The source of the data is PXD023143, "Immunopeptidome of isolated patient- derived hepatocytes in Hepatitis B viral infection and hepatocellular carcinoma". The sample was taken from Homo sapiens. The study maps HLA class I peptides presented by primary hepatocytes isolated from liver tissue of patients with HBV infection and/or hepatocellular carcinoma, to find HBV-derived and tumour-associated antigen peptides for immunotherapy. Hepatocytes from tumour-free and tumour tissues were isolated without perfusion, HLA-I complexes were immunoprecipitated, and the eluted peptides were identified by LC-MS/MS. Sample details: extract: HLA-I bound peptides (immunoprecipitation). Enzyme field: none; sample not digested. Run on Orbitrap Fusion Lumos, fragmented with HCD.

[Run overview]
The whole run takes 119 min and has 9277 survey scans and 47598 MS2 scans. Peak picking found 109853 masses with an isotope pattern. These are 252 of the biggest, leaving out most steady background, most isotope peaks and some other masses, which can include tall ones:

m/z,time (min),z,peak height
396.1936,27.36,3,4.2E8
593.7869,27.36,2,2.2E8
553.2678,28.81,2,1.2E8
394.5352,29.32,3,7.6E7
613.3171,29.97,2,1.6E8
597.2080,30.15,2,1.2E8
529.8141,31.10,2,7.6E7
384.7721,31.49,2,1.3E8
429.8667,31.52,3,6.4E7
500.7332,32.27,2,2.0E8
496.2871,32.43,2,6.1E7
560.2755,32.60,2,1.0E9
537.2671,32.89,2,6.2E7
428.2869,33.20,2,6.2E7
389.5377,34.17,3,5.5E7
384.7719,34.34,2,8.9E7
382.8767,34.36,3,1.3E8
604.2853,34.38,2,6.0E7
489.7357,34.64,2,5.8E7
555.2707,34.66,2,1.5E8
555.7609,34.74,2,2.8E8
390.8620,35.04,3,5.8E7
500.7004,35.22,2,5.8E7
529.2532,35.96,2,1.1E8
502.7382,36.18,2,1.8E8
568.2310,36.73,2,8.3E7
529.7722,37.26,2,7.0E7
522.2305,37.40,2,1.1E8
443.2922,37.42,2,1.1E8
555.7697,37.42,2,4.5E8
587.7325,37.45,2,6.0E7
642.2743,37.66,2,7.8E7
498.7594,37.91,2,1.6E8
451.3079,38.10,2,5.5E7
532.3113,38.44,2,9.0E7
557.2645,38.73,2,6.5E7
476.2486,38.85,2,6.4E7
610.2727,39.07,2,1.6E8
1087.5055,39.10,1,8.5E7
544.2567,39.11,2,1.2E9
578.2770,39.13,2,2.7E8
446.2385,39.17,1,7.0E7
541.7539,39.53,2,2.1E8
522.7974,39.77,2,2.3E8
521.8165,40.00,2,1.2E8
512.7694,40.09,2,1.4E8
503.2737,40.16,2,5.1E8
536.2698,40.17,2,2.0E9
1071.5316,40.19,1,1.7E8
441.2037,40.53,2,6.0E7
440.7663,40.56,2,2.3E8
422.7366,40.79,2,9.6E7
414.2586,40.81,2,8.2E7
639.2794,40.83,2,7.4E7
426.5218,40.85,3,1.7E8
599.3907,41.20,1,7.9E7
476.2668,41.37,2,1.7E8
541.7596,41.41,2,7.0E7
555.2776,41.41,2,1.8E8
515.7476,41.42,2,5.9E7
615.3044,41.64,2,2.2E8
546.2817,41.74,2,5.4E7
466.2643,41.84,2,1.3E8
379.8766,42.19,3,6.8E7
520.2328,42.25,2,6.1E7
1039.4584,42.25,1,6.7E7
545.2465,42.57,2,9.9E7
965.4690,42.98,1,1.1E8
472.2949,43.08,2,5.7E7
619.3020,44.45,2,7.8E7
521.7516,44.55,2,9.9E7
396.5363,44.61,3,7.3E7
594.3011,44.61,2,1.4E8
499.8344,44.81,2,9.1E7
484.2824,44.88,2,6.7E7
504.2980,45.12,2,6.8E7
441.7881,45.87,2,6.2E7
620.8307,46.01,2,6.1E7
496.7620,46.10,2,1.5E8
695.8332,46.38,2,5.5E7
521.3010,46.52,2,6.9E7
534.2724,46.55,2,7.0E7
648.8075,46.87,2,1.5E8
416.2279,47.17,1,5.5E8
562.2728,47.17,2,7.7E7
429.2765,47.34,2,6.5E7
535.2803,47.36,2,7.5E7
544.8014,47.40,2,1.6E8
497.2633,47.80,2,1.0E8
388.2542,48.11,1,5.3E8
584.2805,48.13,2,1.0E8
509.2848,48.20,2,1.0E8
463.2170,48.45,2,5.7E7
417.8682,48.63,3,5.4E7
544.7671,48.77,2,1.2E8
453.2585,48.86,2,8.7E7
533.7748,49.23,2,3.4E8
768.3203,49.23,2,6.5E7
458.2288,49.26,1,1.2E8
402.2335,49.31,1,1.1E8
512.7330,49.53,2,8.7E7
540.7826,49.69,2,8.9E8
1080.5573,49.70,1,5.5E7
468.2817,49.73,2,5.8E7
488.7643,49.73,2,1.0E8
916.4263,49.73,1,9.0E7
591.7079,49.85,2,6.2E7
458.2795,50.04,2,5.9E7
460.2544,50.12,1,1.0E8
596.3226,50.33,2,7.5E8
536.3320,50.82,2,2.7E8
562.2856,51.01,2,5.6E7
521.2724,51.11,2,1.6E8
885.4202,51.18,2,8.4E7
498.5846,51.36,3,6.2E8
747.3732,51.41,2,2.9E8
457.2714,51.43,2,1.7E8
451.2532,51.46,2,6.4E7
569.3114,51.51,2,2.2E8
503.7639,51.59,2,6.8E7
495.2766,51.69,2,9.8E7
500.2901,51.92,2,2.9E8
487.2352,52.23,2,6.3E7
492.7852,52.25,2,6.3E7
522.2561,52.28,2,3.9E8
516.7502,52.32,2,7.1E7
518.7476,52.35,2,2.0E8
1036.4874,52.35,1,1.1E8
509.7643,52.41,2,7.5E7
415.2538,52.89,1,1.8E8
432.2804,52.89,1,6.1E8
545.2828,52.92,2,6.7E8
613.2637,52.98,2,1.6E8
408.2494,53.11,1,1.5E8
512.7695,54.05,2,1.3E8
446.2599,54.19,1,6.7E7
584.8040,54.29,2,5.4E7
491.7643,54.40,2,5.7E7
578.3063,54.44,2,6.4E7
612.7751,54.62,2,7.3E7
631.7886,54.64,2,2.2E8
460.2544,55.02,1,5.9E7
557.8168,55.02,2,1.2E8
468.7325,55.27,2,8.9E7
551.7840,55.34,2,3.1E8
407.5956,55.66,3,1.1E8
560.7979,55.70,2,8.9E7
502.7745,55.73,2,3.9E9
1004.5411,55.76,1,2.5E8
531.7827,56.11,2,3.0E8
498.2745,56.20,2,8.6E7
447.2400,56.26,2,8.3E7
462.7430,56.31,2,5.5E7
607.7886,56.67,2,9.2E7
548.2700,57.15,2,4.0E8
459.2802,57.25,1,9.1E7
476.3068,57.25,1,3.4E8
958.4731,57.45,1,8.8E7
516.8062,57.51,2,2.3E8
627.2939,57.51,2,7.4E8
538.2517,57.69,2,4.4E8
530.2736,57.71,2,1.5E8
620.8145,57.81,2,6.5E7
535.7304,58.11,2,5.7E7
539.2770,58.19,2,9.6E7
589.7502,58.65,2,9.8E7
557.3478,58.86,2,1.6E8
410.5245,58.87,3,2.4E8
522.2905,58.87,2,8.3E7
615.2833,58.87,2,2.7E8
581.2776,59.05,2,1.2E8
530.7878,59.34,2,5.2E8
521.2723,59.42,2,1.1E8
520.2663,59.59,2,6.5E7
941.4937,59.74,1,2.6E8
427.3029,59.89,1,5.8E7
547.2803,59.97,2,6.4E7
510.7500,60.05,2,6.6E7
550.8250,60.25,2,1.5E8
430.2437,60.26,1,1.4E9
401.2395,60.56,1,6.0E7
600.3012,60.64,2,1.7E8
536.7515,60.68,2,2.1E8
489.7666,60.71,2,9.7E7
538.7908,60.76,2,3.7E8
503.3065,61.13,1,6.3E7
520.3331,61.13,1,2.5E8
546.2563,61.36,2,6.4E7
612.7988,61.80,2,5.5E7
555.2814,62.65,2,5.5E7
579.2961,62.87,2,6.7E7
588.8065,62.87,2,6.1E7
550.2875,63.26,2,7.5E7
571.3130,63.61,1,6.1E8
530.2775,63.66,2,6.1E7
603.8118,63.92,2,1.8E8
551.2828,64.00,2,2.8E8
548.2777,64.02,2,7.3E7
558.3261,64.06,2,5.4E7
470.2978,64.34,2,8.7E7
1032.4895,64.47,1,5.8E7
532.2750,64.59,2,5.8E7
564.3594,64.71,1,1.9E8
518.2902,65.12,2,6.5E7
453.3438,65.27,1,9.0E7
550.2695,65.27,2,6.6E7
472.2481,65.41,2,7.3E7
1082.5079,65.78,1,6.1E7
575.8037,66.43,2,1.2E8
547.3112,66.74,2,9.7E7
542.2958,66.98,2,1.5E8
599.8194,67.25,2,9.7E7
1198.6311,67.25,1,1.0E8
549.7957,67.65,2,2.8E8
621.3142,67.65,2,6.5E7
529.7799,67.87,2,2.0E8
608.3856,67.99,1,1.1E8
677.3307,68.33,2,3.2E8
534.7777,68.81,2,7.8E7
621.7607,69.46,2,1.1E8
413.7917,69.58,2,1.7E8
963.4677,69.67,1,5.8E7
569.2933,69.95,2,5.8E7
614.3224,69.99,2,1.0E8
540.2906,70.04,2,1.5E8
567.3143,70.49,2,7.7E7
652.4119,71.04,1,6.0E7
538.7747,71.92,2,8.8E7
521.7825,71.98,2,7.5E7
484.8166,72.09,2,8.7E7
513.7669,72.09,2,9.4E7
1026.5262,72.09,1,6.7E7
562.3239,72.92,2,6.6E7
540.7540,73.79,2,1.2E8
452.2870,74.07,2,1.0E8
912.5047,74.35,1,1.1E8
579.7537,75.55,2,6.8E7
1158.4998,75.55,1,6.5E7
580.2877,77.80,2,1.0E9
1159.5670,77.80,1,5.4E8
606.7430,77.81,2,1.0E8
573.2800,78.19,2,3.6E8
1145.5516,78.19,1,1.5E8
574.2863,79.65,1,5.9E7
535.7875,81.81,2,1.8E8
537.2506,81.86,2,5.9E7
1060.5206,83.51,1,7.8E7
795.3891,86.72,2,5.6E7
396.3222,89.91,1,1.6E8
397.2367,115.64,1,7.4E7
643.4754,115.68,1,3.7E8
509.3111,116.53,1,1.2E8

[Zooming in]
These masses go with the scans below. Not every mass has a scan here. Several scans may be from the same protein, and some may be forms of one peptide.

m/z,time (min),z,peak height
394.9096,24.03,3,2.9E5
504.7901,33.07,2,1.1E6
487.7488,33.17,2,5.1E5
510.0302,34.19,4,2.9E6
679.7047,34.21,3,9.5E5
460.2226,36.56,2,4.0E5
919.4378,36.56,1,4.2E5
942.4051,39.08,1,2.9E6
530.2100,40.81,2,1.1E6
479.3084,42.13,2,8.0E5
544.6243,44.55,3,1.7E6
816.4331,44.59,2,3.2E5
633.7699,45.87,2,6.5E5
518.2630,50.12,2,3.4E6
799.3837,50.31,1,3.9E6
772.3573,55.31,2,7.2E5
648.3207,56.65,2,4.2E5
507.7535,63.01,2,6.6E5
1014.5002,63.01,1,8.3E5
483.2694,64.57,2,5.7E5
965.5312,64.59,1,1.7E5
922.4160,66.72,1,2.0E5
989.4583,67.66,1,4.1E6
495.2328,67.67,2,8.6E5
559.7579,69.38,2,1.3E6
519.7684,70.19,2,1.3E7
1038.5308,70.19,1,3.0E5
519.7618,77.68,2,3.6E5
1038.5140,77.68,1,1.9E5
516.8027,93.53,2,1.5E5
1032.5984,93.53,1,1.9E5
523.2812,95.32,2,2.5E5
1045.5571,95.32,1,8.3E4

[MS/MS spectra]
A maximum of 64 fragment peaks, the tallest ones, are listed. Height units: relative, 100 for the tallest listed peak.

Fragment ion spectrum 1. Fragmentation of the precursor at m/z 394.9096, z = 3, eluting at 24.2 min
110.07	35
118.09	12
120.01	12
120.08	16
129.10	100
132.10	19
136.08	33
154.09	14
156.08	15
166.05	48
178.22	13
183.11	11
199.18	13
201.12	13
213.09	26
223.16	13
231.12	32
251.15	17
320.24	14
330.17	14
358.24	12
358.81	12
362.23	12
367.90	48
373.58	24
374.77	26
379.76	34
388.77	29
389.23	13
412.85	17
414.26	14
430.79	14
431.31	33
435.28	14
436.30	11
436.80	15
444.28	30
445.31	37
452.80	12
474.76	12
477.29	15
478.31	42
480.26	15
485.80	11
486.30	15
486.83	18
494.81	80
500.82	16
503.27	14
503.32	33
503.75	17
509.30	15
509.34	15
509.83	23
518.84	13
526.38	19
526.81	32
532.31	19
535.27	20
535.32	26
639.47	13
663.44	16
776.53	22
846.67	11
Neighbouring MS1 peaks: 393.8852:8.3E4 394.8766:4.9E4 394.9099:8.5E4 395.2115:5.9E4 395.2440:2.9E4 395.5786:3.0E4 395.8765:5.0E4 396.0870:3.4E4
Peak labels: y1 166.05, b7++ 445.31, imm. H 110.07, b6-H2O++ 379.76, y8-CH4SO++ 503.32, y8-NH3++ 526.81, b6++ 388.77, y8++ 535.32, p-CH4SO+++ 373.58, b6 776.53, int(LRKK) 526.38, b8-NH3++ 500.82, b8++ 509.34, y4-CH4SO 480.26, b5++ 320.24, b5 639.47, a2 199.18, p-NH3+++ 389.23, b7-H2O++ 436.30
Rank 1: ILRKKHLQM(ox)
Conf.: high, 98%
From: Receptor-type tyrosine-protein phosphatase O (PTPRO, Q16827)

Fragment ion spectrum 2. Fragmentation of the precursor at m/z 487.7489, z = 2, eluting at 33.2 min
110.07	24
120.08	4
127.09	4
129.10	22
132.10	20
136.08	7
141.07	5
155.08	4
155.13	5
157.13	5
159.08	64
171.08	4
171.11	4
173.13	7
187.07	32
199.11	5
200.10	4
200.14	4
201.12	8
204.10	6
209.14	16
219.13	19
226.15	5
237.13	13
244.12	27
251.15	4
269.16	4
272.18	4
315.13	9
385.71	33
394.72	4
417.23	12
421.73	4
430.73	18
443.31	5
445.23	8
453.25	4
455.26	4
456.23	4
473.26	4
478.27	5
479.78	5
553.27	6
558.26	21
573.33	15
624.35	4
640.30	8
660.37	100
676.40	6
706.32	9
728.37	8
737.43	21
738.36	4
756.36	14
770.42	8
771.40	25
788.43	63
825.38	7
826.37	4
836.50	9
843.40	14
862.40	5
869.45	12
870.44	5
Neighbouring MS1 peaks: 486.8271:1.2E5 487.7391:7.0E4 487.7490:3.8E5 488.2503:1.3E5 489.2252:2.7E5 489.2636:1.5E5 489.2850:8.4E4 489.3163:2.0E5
Peak labels: y6 660.37, a2 159.08, y7 788.43, y7-H2O++ 385.71, b2 187.07, y7-NH3 771.40, b5 558.26, y1 132.10, y2 219.13, y5 573.33, b7 756.36, b8 843.40, y4 417.23, b3 315.13, y2-H2O 201.12, a7 728.37, y7-H2O 770.42, b8-H2O 825.38, int(PT) 199.11, int(AQ) 200.10, b7-H2O 738.36, int(PT-CO) 171.11, b8-NH3 826.37, y7++ 394.72
Rank 1: DAQSRPTSL
Conf.: high, 99%
From: S phase cyclin A-associated protein in the endoplasmic reticulum (SCAPER, Q9BY12)

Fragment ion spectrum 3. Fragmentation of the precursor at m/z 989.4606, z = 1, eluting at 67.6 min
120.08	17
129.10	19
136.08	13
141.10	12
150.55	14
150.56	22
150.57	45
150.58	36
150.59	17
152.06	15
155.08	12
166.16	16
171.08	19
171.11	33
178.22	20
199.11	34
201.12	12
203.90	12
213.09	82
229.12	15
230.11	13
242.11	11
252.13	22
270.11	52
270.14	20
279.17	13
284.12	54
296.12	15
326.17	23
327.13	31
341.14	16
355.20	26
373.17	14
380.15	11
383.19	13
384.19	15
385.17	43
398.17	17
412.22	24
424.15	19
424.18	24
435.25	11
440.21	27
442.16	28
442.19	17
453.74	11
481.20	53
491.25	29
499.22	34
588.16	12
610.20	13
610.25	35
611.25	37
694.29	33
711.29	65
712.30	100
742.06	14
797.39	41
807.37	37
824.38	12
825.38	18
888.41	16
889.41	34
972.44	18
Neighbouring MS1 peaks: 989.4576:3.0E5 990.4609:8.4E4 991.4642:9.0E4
Peak labels: b8 711.29, int(PAD) 284.12, b6-H2O 481.20, int(GPD) 270.11, b4 385.17, b6 499.22, b2 199.11, a2 171.11, int(DGGP) 327.13, y4 491.25, b5-H2O 424.18, int(PDI) 326.17, b3 270.14, b5 442.19, int(PADGG) 398.17, imm. F 120.08, int(PADG) 341.14, y9 888.41, int(GPDI) 383.19, y2 279.17, b9 824.38
Rank 1: TPADGGPDIF
Conf.: high, 99%
From: Calcium-regulated heat-stable protein 1 (CARHSP1, Q9Y2V2)

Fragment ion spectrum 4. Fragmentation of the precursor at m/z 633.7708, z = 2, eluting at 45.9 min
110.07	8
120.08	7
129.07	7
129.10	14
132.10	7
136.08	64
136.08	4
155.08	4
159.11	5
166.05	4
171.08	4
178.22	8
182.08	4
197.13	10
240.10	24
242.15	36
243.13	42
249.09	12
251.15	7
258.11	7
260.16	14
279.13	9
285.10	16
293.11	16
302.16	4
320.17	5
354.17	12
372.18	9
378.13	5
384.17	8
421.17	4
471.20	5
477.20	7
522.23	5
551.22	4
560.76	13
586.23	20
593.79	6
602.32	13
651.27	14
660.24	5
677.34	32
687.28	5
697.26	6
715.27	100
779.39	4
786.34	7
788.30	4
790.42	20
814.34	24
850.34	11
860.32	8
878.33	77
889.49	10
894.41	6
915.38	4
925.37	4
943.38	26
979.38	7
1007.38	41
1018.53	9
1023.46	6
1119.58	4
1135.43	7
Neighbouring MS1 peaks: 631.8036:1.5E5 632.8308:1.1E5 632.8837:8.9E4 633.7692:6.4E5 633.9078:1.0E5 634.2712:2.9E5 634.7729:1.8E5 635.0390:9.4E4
Peak labels: b6 715.27, b7 878.33, imm. Y 136.08, y2-NH3 243.13, b8 1007.38, y2-H2O 242.15, b8-CH4SO 943.38, int(EQ-H2O) 240.10, b7-CH4SO 814.34, b5 586.23, int(EY) 293.11, b2 285.10, b6-CH4SO 651.27, y2 260.16, a7 850.34, y3-NH3 372.18, imm. H 110.07, b3 384.17, b7-H2O 860.32, y1 132.10, a8 979.38, b9 1135.43, int(EQ) 258.11, b6-H2O 697.26, b3-CH4SO 320.17, a6 687.28, b5-CH4SO 522.23, b4 471.20, int(YEQ) 421.17
Rank 1: HM(ox)VSDEYEQL
Conf.: high, 99%
From: Large ribosomal subunit protein uL16 (RPL10, P27635) (or a close relative)
Probable co-eluting peptide: M(ox)TEVLPNQRY/2 at m/z 633.81, with y1 182.08, b2 249.09, b3 378.13, b4 477.20, y5 677.34, y6 790.42, y7 889.49, y8 1018.53, y9 1119.58

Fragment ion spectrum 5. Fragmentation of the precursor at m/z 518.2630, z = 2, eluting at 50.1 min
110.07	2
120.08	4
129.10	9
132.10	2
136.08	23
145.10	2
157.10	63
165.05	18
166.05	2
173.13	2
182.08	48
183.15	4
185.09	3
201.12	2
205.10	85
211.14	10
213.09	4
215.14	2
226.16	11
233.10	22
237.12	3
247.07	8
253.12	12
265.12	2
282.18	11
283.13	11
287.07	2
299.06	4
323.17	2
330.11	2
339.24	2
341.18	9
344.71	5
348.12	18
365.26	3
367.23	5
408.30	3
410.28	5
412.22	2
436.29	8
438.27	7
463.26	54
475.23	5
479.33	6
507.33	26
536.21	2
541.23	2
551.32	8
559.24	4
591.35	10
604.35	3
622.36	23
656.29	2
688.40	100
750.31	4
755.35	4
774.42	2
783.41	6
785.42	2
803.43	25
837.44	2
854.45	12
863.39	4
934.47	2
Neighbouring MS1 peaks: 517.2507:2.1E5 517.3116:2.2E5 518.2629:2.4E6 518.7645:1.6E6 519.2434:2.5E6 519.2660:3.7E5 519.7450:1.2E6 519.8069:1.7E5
Peak labels: y6 688.40, a2 205.10, y4 463.26, y1 182.08, int(PKPLA) 507.33, y7 803.43, imm. Y 136.08, b2 233.10, b3 348.12, y2 253.12, b8 854.45, int(PK) 226.16, int(PLA) 282.18, y5 591.35, int(PL) 211.14, int(DPK) 341.18, int(PKPL) 436.29, int(MD) 247.07, b7 783.41, int(KPLA) 410.28, y6++ 344.71, int(PL-CO) 183.15, int(DP) 213.09, int(DP-CO) 185.09, y7-H2O 785.42, y8 934.47, b3-H2O 330.11, int(KPL) 339.24
Rank 1: TMDPKPLAY
Conf.: high, 99%
From: Lysosomal cholesterol signaling protein (GPR155, Q7Z3F1)

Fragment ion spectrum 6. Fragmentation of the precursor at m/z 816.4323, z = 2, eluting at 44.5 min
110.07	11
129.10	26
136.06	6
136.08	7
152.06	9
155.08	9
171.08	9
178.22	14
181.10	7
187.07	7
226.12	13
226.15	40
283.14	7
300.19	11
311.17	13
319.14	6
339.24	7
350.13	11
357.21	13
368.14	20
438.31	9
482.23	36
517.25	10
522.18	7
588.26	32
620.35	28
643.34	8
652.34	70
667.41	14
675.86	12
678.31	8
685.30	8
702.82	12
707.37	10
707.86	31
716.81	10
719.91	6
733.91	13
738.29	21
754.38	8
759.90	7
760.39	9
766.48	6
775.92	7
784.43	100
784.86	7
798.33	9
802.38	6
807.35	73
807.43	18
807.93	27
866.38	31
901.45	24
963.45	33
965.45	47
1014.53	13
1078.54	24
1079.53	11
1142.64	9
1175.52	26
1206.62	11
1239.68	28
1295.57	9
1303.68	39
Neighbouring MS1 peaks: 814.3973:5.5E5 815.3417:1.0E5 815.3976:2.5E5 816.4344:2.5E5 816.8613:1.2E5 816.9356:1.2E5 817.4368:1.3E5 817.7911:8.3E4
Peak labels: p-CH4SO++ 784.43, y10++ 652.34, y7 965.45, y10 1303.68, y11-NH3++ 707.86, y6 866.38, y10-CH4SO 1239.68, y10-CH4SO++ 620.35, p-NH3++ 807.93, y7-CH4SO 901.45, y8 1078.54, y5 738.29, p-H2O++ 807.43, b6 667.41, b12++ 733.91, y8-CH4SO 1014.53, b3-H2O 311.17, y9 1206.62, y11-H2O++ 707.37, y12++ isotope 760.39, y9-CH4SO 1142.64, int(PKIV) 438.31, y10-H2O++ 643.34, int(PKI) 339.24, y12++ 759.90, y6-CH4SO 802.38, b7 766.48
Rank 1: LSQPKIVKWDRDM(ox)
Conf.: high, 99%
From: Beta-2-microglobulin (B2M, P61769)

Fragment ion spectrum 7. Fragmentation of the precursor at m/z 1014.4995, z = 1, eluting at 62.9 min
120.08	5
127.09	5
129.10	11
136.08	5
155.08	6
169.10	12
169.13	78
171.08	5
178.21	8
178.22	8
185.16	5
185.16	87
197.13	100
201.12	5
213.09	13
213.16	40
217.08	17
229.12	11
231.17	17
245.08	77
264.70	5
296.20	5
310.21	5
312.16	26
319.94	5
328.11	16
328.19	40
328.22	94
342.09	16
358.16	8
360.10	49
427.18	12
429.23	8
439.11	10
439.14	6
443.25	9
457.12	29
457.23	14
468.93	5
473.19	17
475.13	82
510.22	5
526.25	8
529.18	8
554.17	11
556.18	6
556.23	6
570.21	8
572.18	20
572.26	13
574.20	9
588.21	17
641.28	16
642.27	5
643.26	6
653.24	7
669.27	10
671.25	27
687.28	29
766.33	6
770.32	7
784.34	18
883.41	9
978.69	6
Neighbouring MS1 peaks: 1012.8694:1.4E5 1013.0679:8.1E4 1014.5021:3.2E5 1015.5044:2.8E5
Peak labels: y3 328.22, a2 185.16, int(DEDD) 475.13, int(DED) 360.10, b3 328.19, b2 213.16, b6 687.28, int(DPV) 312.16, b7 784.34, int(IDED) 473.19, y2 231.17, int(DED-H2O) 342.09, int(DDP) 328.11, b4 457.23, b5 572.26, int(DDPV) 427.18, b6-H2O 669.27, b8 883.41, y4 443.25, int(IDE) 358.16, a4 429.23, b7-H2O 766.33, y3-H2O 310.21
Rank 1: VIDEDDPVL
Conf.: high, 99%
From: Interleukin-1 receptor type 1 (IL1R1, P14778)

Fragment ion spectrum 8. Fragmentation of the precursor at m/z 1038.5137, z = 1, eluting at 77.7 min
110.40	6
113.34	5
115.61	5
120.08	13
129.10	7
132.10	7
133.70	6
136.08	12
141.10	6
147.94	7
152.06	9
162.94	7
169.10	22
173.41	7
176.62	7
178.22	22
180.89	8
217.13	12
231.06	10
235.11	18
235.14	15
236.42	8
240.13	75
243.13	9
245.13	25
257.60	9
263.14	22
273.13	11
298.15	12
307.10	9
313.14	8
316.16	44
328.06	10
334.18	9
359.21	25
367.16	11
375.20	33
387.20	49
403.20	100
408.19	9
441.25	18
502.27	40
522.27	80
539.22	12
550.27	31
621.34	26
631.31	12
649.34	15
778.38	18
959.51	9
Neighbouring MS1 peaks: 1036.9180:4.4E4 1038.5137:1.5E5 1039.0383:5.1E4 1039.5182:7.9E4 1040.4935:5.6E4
Peak labels: int(PAAY) 403.20, a5 522.27, int(PAA) 240.13, b4 387.20, b3 316.16, int(PAAYV) 502.27, b5 550.27, a6 621.34, b2 245.13, a4 359.21, b7 778.38, b6 649.34, imm. F 120.08, int(PAAYVE) 631.31, a2 217.13, imm. Y 136.08, y2-H2O 243.13, int(AYV) 334.18, y1 132.10
Rank 1: FPAAYVEEL
Conf.: high, 99%
From: Nostrin (NOSTRIN, Q8IVI9)

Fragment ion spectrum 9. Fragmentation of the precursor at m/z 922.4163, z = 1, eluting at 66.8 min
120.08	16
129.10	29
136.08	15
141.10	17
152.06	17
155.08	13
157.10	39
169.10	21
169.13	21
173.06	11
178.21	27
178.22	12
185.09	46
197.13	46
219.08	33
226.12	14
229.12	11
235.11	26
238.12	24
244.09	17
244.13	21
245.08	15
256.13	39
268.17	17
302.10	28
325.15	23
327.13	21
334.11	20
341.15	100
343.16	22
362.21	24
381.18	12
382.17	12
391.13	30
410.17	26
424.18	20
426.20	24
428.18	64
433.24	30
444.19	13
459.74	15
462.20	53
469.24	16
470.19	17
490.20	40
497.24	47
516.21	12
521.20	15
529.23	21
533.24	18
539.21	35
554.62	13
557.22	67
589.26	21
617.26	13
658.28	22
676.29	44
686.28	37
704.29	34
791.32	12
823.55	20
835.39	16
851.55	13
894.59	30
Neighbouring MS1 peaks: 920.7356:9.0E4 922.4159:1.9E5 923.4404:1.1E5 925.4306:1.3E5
Peak labels: int(PAGD) 341.15, b6 557.22, b5 428.18, b2 185.09, a7 676.29, b3 256.13, a2 157.10, b7-H2O 686.28, b6-H2O 539.21, b7 704.29, int(GDE) 302.10, b5-H2O 410.17, a6 529.23, int(AGD) 244.09, int(PAGDE) 470.19, imm. F 120.08, y8 835.39, int(PAG) 226.12, b8 791.32
Rank 1: SPAGDEFSL
Conf.: high, 99%
From: Trafficking protein particle complex subunit 3 (TRAPPC3, O43617)

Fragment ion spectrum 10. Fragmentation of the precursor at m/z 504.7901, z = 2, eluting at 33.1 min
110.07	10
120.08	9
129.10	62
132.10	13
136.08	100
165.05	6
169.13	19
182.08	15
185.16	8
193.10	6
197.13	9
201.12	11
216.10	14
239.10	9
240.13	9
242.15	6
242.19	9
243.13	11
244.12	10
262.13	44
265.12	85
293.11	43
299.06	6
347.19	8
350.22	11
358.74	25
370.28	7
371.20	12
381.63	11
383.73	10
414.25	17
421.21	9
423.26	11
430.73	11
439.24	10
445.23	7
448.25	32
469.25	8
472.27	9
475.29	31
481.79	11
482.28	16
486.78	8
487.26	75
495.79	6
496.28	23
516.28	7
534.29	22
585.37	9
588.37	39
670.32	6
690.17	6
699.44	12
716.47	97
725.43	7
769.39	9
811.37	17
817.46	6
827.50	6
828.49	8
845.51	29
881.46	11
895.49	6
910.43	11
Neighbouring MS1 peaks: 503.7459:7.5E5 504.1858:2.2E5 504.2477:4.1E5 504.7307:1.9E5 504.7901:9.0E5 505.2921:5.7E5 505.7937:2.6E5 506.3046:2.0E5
Peak labels: imm. Y 136.08, y6 716.47, a2 265.12, b2 293.11, y5 588.37, y4 475.29, y7 845.51, y6++ 358.74, p-NH3++ 496.28, b4 534.29, y7-H2O++ 414.25, int(SQ) 216.10, y1 132.10, y6-NH3 699.44, y7++ 423.26, y6-NH3++ 350.22, b7-NH3++ 430.73, y2-NH3 243.13, b7++ 439.24, int(KI) 242.19, b3 421.21, y3 347.19, y7-NH3 828.49, int(KIK) 370.28, b4-H2O 516.28, p-H2O++ 495.79, y2-H2O 242.15, y7-H2O 827.50
Rank 1: YEKIKSQL
Conf.: high, 99%
From: Plexin-B2 (PLXNB2, O15031)

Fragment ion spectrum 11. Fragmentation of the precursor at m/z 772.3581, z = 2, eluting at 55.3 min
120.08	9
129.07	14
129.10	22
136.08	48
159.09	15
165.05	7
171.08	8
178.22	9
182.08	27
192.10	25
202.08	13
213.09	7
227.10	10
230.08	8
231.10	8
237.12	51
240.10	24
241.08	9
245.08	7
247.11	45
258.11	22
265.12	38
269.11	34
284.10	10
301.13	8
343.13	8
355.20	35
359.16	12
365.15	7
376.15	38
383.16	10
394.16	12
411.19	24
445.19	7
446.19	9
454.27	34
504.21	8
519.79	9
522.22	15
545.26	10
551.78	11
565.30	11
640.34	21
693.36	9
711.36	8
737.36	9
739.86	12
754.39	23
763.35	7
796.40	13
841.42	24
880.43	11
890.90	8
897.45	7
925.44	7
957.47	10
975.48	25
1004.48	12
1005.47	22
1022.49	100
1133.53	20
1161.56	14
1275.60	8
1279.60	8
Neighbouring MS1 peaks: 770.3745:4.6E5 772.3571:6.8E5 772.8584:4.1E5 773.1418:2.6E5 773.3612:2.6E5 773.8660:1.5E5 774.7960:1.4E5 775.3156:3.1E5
Peak labels: y8 1022.49, a2 237.12, imm. Y 136.08, b2-H2O 247.11, b2 265.12, b3-H2O 376.15, int(PEK) 355.20, y2 269.11, int(PEKV) 454.27, y1 182.08, b8 975.48, int(EQ-H2O) 240.10, int(PEKVWN) 754.39, int(EQ) 258.11, y8-NH3 1005.47, int(PEKVW) 640.34, y9-NH3 1133.53, b4 522.22, imm. W 159.09, b9 1161.56, int(NS) 202.08, y6 796.40, b3 394.16, int(TEQ) 359.16, y8-H2O 1004.48, int(PE) 227.10, y3 383.16, b8-H2O 957.47, b4-H2O 504.21, b10 1275.60, y10 1279.60, int(TE) 231.10, int(WN) 301.13, y7 925.44, y3-H2O 365.15, int(TE-H2O) 213.09, p-H2O++ 763.35
Rank 1: YTEQPEKVWNSY
Conf.: high, 99%
From: Coiled-coil domain-containing protein 121 (CCDC121, Q6ZUS5)

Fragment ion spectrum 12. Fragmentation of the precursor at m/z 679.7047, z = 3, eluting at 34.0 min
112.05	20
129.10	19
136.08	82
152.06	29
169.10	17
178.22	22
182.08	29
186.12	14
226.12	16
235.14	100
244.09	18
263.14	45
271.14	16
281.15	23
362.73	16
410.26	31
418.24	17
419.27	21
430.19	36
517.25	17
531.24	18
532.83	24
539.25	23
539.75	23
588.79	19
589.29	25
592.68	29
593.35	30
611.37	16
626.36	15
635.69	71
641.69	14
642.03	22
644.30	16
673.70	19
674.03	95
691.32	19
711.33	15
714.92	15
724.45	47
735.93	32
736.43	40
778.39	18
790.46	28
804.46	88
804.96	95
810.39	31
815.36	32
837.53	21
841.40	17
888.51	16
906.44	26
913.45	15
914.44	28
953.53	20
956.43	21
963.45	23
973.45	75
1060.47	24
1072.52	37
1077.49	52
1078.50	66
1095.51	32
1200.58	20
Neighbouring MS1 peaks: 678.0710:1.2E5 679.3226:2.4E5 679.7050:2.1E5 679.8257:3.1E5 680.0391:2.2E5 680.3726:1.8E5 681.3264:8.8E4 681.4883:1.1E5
Peak labels: b13++ isotope 804.96, p-NH3+++ 674.03, b13++ 804.46, imm. Y 136.08, y8 973.45, b6 724.45, b12++ isotope 736.43, y9 1072.52, y4 430.19, b12++ 735.93, y7 810.39, b7-H2O++ 410.26, b9++ 532.83, b7++ 419.27, y8-NH3 956.43, b7 837.53, y10 1200.58, p-H2O+++ 673.70, y2-H2O 244.09, b6++ 362.73, b15++ 888.51
Rank 1: IQRTPKIQVYSRHPAEN
Conf.: high, 99%
From: Beta-2-microglobulin (B2M, P61769)

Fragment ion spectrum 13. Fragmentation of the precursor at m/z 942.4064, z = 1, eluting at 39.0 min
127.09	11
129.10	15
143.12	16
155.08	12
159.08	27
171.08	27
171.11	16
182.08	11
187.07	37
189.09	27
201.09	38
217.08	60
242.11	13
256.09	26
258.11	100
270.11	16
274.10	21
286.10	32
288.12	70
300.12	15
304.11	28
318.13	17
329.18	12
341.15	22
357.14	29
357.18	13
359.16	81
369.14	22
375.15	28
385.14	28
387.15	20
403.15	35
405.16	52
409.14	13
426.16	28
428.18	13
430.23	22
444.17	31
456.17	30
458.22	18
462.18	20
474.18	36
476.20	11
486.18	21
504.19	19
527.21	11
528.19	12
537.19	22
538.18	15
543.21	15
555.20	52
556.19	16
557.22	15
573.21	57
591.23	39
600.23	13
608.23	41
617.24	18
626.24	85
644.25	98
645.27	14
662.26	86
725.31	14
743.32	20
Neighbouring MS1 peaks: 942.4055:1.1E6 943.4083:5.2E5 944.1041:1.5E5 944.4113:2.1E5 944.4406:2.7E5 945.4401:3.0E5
Peak labels: int(GEA) 258.11, b7-H2O 644.25, b7 662.26, int(TGEA) 359.16, int(TGE) 288.12, b6-H2O 573.21, b4 405.16, b6 591.23, int(DTGE) 403.15, b5-H2O 444.17, int(TDTG) 375.15, b3 304.11, b2 189.09, int(DTG-H2O) 256.09, int(DTG) 274.10, b4-H2O 387.15, b5 462.18, b8-H2O 743.32, int(TDT) 318.13, int(TGE-H2O) 270.11, int(TDT-H2O) 300.12, int(GEAV) 357.18, y1 182.08
Rank 1: STDTGEAVY
Conf.: high, 99%
From: Tectonic-like complex member MKS1 (MKS1, Q9NXB0)

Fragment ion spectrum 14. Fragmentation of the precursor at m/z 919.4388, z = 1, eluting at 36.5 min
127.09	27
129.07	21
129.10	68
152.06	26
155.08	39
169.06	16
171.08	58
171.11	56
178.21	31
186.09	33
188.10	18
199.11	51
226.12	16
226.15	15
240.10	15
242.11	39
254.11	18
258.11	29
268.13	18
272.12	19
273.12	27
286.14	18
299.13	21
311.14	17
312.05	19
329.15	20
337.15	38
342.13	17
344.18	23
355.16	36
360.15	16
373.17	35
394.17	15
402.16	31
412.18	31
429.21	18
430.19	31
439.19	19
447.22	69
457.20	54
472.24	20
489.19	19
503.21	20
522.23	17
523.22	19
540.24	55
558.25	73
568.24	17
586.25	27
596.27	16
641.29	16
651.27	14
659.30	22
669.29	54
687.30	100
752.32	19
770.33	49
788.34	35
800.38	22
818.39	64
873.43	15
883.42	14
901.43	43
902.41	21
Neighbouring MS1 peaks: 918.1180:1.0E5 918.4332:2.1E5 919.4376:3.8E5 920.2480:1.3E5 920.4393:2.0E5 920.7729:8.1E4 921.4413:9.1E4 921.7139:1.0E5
Peak labels: b7 687.30, b6 558.25, y8 818.39, a2 171.11, b6-H2O 540.24, int(PSSGQ) 457.20, b7-H2O 669.29, b2 199.11, b8-H2O 770.33, p-H2O 901.43, b4-H2O 355.16, b8 788.34, b4 373.17, int(GQ) 186.09, int(SGQE) 402.16, b5-H2O 412.18, b5 430.19, int(QE) 258.11, int(SGQ) 273.12, int(PSSGQE) 586.25, y3-H2O 344.18, y8-H2O 800.38, a7 659.30, p-NH3 902.41, y4-H2O 472.24, int(PSSG) 329.15, int(PSS) 272.12, int(PSS-H2O) 254.11, b3 286.14, int(SSGQ) 360.15, int(QE-H2O) 240.10
Rank 1: TPSSGQETL
Conf.: high, 99%
From: Homocysteine-responsive endoplasmic reticulum-resident ubiquitin-like domain member 2 protein (HERPUD2, Q9BSE4)

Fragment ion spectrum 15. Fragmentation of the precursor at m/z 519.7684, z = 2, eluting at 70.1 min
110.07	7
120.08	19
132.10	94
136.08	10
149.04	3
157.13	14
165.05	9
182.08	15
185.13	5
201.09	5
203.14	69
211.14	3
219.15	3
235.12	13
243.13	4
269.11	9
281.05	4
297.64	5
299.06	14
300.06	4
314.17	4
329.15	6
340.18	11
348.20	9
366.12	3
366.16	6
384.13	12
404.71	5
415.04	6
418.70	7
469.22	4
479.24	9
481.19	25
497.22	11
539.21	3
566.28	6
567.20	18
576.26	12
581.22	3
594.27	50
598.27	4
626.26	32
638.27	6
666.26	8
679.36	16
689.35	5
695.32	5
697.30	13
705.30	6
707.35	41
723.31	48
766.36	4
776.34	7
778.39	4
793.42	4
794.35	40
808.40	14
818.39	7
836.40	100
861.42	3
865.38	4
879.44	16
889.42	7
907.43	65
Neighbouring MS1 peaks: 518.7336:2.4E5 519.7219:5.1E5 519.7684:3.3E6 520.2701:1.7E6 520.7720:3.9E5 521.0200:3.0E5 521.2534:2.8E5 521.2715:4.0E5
Peak labels: b7 836.40, y1 132.10, y2 203.14, b8 907.43, b5 594.27, int(PHMDIE) 723.31, b6 707.35, int(PHMD) 481.19, a6 679.36, a8 879.44, a7 808.40, int(PH) 235.12, int(HMD) 384.13, b5-H2O 576.26, int(HMDI) 497.22, b3 348.20, b4 479.24, int(HM) 269.11, b7-H2O 818.39, imm. H 110.07, b8-H2O 889.42, b7++ 418.70, a5 566.28, int(PHM) 366.16, int(EA) 201.09, b5++ 297.64, y2-H2O 185.13, b6-H2O 689.35, int(IE) 243.13, y3-H2O 314.17, b2 211.14
Rank 1: IPHMDIEAL
Conf.: high, 99%
From: Large ribosomal subunit protein uL1 (RPL10A, P62906)

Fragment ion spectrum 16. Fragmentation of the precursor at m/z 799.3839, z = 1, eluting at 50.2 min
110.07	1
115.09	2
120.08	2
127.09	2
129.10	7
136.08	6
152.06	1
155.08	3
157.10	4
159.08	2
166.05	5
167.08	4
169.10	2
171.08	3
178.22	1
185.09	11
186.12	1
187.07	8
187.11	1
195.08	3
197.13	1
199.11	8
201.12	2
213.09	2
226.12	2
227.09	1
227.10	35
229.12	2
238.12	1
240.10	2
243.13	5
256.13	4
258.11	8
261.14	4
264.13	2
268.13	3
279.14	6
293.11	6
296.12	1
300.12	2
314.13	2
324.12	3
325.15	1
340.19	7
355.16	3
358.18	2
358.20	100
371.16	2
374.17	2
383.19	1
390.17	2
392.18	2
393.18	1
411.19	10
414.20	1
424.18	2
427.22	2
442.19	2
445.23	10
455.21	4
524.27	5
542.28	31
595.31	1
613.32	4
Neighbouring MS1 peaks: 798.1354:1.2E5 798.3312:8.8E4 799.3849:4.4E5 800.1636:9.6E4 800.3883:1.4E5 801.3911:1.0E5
Peak labels: y3 358.20, int(PE) 227.10, y5 542.28, int(PS) 185.09, y4 445.23, int(PSPE) 411.19, int(PE-CO) 199.11, b3 258.11, b2 187.07, y3-H2O 340.19, y2-H2O 243.13, y5-H2O 524.27, y2 261.14, int(PS-CO) 157.10, int(PS-H2O) 167.08, y6 613.32, int(APS) 256.13, b4 355.16, a2 159.08, int(SPE) 314.13, b5 442.19, b5-H2O 424.18, int(AP) 169.10, y4-H2O 427.22, int(SPE-H2O) 296.12, y6-H2O 595.31, int(APS-H2O) 238.12, a5 414.20
Rank 1: DAAPSPEL
Conf.: high, 99%
From: Acetyl-CoA carboxylase 2 (ACACB, O00763)

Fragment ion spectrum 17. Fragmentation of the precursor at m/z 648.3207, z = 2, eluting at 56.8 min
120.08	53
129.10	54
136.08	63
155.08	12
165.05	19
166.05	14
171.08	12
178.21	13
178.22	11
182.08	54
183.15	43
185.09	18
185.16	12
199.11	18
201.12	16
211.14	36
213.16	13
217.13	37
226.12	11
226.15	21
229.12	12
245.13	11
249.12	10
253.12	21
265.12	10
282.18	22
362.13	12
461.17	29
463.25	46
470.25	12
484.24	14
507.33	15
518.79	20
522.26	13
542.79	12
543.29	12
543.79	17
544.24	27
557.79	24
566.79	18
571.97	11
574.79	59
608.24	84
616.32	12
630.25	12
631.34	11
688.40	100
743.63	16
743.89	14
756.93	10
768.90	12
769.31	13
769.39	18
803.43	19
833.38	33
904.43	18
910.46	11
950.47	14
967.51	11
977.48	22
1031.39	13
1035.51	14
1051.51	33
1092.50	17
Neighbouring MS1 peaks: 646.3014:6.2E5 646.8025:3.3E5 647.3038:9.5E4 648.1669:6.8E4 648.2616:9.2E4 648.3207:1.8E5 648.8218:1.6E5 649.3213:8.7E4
Compared with scan 5, the neutral mass is about 260.12 Da heavier. Recurring here: that scan's y1, y2, y4, y6 and y7. Moved by the same mass: scan 5's b3 to 608.24 (b5 here).
Peak labels: y6 688.40, b5 608.24, imm. Y 136.08, y10++ 574.79, y1 182.08, imm. F 120.08, y4 463.25, int(PL-CO) 183.15, a2 217.13, int(PL) 211.14, b7 833.38, y9 1051.51, int(PTM(ox)D) 461.17, b5-CH4SO 544.24, b10++ 557.79, int(PLA) 282.18, int(PK) 226.15, y2 253.12, y7 803.43, int(PT) 199.11, b7-CH4SO 769.39, int(PKPLA) 507.33, y8 950.47, b9++ 522.26, p-CH4SO++ 616.32, y10-CH4SO++ isotope 543.29, y10-CH4SO++ 542.79, b2 245.13
Rank 1: FPTM(ox)DPKPLAY
Conf.: high, 99%
From: Lysosomal cholesterol signaling protein (GPR155, Q7Z3F1)

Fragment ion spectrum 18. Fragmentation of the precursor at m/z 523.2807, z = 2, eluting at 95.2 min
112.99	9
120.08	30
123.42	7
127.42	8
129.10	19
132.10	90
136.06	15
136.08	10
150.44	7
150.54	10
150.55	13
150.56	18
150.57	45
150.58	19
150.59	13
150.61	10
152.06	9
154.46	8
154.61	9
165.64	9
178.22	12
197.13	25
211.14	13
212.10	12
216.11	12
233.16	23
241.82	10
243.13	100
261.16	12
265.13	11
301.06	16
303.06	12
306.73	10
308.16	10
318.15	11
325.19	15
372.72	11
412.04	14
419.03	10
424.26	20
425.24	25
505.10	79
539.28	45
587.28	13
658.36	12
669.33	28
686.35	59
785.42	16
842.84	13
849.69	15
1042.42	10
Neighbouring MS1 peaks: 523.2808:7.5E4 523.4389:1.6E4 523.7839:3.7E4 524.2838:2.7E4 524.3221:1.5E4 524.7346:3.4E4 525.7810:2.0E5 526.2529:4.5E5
Peak labels: y2-H2O 243.13, y1 132.10, b6 686.35, b5 539.28, imm. F 120.08, b6-NH3 669.33, int(PLVD) 425.24, b4 424.26, b7 785.42, b3 325.19, int(PL) 211.14, a6 658.36, b2 212.10, b3-NH3 308.16
Rank 1: NPLVDFVEL
Conf.: high, 98%
From: Trafficking protein particle complex subunit 3 (TRAPPC3, O43617)

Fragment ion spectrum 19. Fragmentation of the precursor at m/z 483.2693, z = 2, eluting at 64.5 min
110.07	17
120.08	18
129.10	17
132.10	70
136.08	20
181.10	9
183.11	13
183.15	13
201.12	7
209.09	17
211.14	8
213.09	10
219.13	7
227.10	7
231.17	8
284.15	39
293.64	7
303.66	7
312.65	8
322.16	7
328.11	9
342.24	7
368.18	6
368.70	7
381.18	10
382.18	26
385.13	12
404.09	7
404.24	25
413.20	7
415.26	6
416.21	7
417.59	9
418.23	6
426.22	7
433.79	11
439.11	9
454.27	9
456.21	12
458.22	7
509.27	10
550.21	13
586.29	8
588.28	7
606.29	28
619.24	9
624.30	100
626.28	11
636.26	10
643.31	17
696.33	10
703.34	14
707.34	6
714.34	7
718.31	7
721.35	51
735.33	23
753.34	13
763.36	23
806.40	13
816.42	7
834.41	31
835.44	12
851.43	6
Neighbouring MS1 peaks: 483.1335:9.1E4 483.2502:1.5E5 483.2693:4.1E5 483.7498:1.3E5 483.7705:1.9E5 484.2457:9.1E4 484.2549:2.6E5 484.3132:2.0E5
Peak labels: b6 624.30, y1 132.10, b7 721.35, b6-H2O 606.29, b2 209.09, b7-H2O 703.34, b4 381.18, b5 509.27, int(KDPL) 454.27, a2 181.10, b6++ 312.65, int(ATKD) 416.21, y3 342.24, b8-H2O 816.42
Rank 1: (pyro)-QPATKDPLL
Conf.: high, 99%
From: Protein tweety homolog 3 (TTYH3, Q9C0H2)

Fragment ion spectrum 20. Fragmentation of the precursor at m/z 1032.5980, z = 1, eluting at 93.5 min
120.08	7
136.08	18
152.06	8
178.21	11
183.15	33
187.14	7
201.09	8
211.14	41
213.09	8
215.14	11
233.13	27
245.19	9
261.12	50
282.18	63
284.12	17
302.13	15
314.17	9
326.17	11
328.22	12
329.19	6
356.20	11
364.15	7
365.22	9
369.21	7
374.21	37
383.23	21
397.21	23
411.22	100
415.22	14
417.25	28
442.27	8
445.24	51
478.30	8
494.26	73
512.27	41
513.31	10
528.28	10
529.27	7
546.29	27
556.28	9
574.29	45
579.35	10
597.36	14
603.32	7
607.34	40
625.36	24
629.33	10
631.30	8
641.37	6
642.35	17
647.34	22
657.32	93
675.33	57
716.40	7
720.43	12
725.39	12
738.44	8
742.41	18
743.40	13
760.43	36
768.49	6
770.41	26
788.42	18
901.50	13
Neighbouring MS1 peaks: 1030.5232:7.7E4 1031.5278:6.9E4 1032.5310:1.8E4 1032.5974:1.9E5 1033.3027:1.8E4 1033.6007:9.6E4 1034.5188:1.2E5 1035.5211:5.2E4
Peak labels: int(PLAE) 411.22, b6-H2O 657.32, int(PLA) 282.18, b6 675.33, b4 445.24, b2 261.12, b5 574.29, int(PLAET) 512.27, b3 374.21, a7 760.43, a4 417.25, a2 233.13, a5 546.29, b7-H2O 770.41, int(PLAETI) 625.36, a6 647.34, b7 788.42, imm. Y 136.08, int(AET-H2O) 284.12, int(AET) 302.13, int(LAET) 415.22, b8 901.50, int(TIL) 328.22, b5-H2O 556.28, int(LAE) 314.17, y2 245.19
Rank 1: YPLAETILL
Conf.: high, 99%
From: Zinc transporter ZIP3 (SLC39A3, Q9BRY0)

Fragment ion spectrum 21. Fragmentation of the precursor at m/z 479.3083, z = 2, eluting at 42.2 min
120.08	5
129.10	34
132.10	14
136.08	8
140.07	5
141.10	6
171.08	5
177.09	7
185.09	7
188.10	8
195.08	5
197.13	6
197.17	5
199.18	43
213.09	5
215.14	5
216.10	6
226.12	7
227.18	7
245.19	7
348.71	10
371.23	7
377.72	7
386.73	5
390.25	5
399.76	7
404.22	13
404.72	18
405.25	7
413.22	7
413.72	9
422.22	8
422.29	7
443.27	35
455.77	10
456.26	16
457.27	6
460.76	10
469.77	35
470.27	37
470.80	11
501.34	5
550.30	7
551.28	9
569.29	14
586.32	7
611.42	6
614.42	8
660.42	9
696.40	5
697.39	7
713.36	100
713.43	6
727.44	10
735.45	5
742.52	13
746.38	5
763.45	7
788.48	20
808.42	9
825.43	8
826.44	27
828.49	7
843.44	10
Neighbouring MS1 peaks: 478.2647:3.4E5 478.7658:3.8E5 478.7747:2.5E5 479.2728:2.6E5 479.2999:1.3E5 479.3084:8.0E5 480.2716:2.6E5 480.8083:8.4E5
Peak labels: y1 132.10, y6 742.52, p-NH3++ 470.80, b6-NH3++ 348.71, y5 614.42, a2 188.10, y2 245.19, y2-H2O 227.18, b7-NH3++ 405.25, y7++ 422.29, b4 457.27, b2 216.10, b6 713.43, y4 501.34, b6-NH3 696.40
Rank 1: NTKIKQLL
Conf.: fairly high, 90%
From: GRIP and coiled-coil domain-containing protein 2 (GCC2, Q8IWJ2)

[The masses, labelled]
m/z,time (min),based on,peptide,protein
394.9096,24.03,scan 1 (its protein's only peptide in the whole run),ILRKKHLQM(ox),PTPRO (rests on one peptide)
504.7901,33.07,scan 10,YEKIKSQL,PLXNB2
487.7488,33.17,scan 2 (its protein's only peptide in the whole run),DAQSRPTSL,SCAPER (rests on one peptide)
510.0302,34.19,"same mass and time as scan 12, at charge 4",IQRTPKIQVYSRHPAEN,B2M
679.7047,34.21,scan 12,IQRTPKIQVYSRHPAEN,B2M
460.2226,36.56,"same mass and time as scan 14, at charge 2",TPSSGQETL,HERPUD2
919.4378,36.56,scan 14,TPSSGQETL,HERPUD2
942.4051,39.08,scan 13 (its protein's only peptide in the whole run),STDTGEAVY,MKS1 (rests on one peptide)
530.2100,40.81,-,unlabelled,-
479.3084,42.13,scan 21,NTKIKQLL,GCC2
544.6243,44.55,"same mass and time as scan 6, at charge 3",LSQPKIVKWDRDM(ox),B2M
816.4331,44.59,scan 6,LSQPKIVKWDRDM(ox),B2M
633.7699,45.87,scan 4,HM(ox)VSDEYEQL,RPL10 (or a close relative)
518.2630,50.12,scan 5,TMDPKPLAY,GPR155
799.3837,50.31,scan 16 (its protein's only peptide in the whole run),DAAPSPEL,ACACB (rests on one peptide)
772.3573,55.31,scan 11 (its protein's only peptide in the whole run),YTEQPEKVWNSY,CCDC121 (rests on one peptide)
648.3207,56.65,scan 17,FPTM(ox)DPKPLAY,GPR155
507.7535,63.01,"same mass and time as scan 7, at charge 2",VIDEDDPVL,IL1R1
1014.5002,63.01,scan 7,VIDEDDPVL,IL1R1
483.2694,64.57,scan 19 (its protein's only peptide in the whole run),(pyro)-QPATKDPLL,TTYH3 (rests on one peptide)
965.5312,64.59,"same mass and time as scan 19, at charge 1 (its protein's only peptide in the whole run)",(pyro)-QPATKDPLL,TTYH3 (rests on one peptide)
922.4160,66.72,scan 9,SPAGDEFSL,TRAPPC3
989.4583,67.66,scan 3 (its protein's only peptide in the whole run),TPADGGPDIF,CARHSP1 (rests on one peptide)
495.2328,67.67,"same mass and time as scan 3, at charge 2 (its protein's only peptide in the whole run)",TPADGGPDIF,CARHSP1 (rests on one peptide)
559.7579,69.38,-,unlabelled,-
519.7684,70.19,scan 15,IPHMDIEAL,RPL10A
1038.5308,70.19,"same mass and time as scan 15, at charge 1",IPHMDIEAL,RPL10A
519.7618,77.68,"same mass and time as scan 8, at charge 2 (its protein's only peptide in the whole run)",FPAAYVEEL,NOSTRIN (rests on one peptide)
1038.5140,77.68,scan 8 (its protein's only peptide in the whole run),FPAAYVEEL,NOSTRIN (rests on one peptide)
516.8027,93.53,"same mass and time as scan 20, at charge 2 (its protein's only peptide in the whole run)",YPLAETILL,SLC39A3 (rests on one peptide)
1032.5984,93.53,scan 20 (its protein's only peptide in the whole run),YPLAETILL,SLC39A3 (rests on one peptide)
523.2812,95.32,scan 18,NPLVDFVEL,TRAPPC3
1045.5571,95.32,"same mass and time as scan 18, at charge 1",NPLVDFVEL,TRAPPC3

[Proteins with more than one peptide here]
- Scans 5 and 17: 2 peptides of Lysosomal cholesterol signaling protein (GPR155, Q7Z3F1). These scans cover residues 367-377 of its 870 residues.
- Scans 6 and 12: 2 peptides of Beta-2-microglobulin (B2M, P61769). These scans cover residues 21-37 and 107-119 of its 119 residues.
- Scans 9 and 18: 2 peptides of Trafficking protein particle complex subunit 3 (TRAPPC3, O43617). These scans cover residues 97-105 and 110-118 of its 180 residues.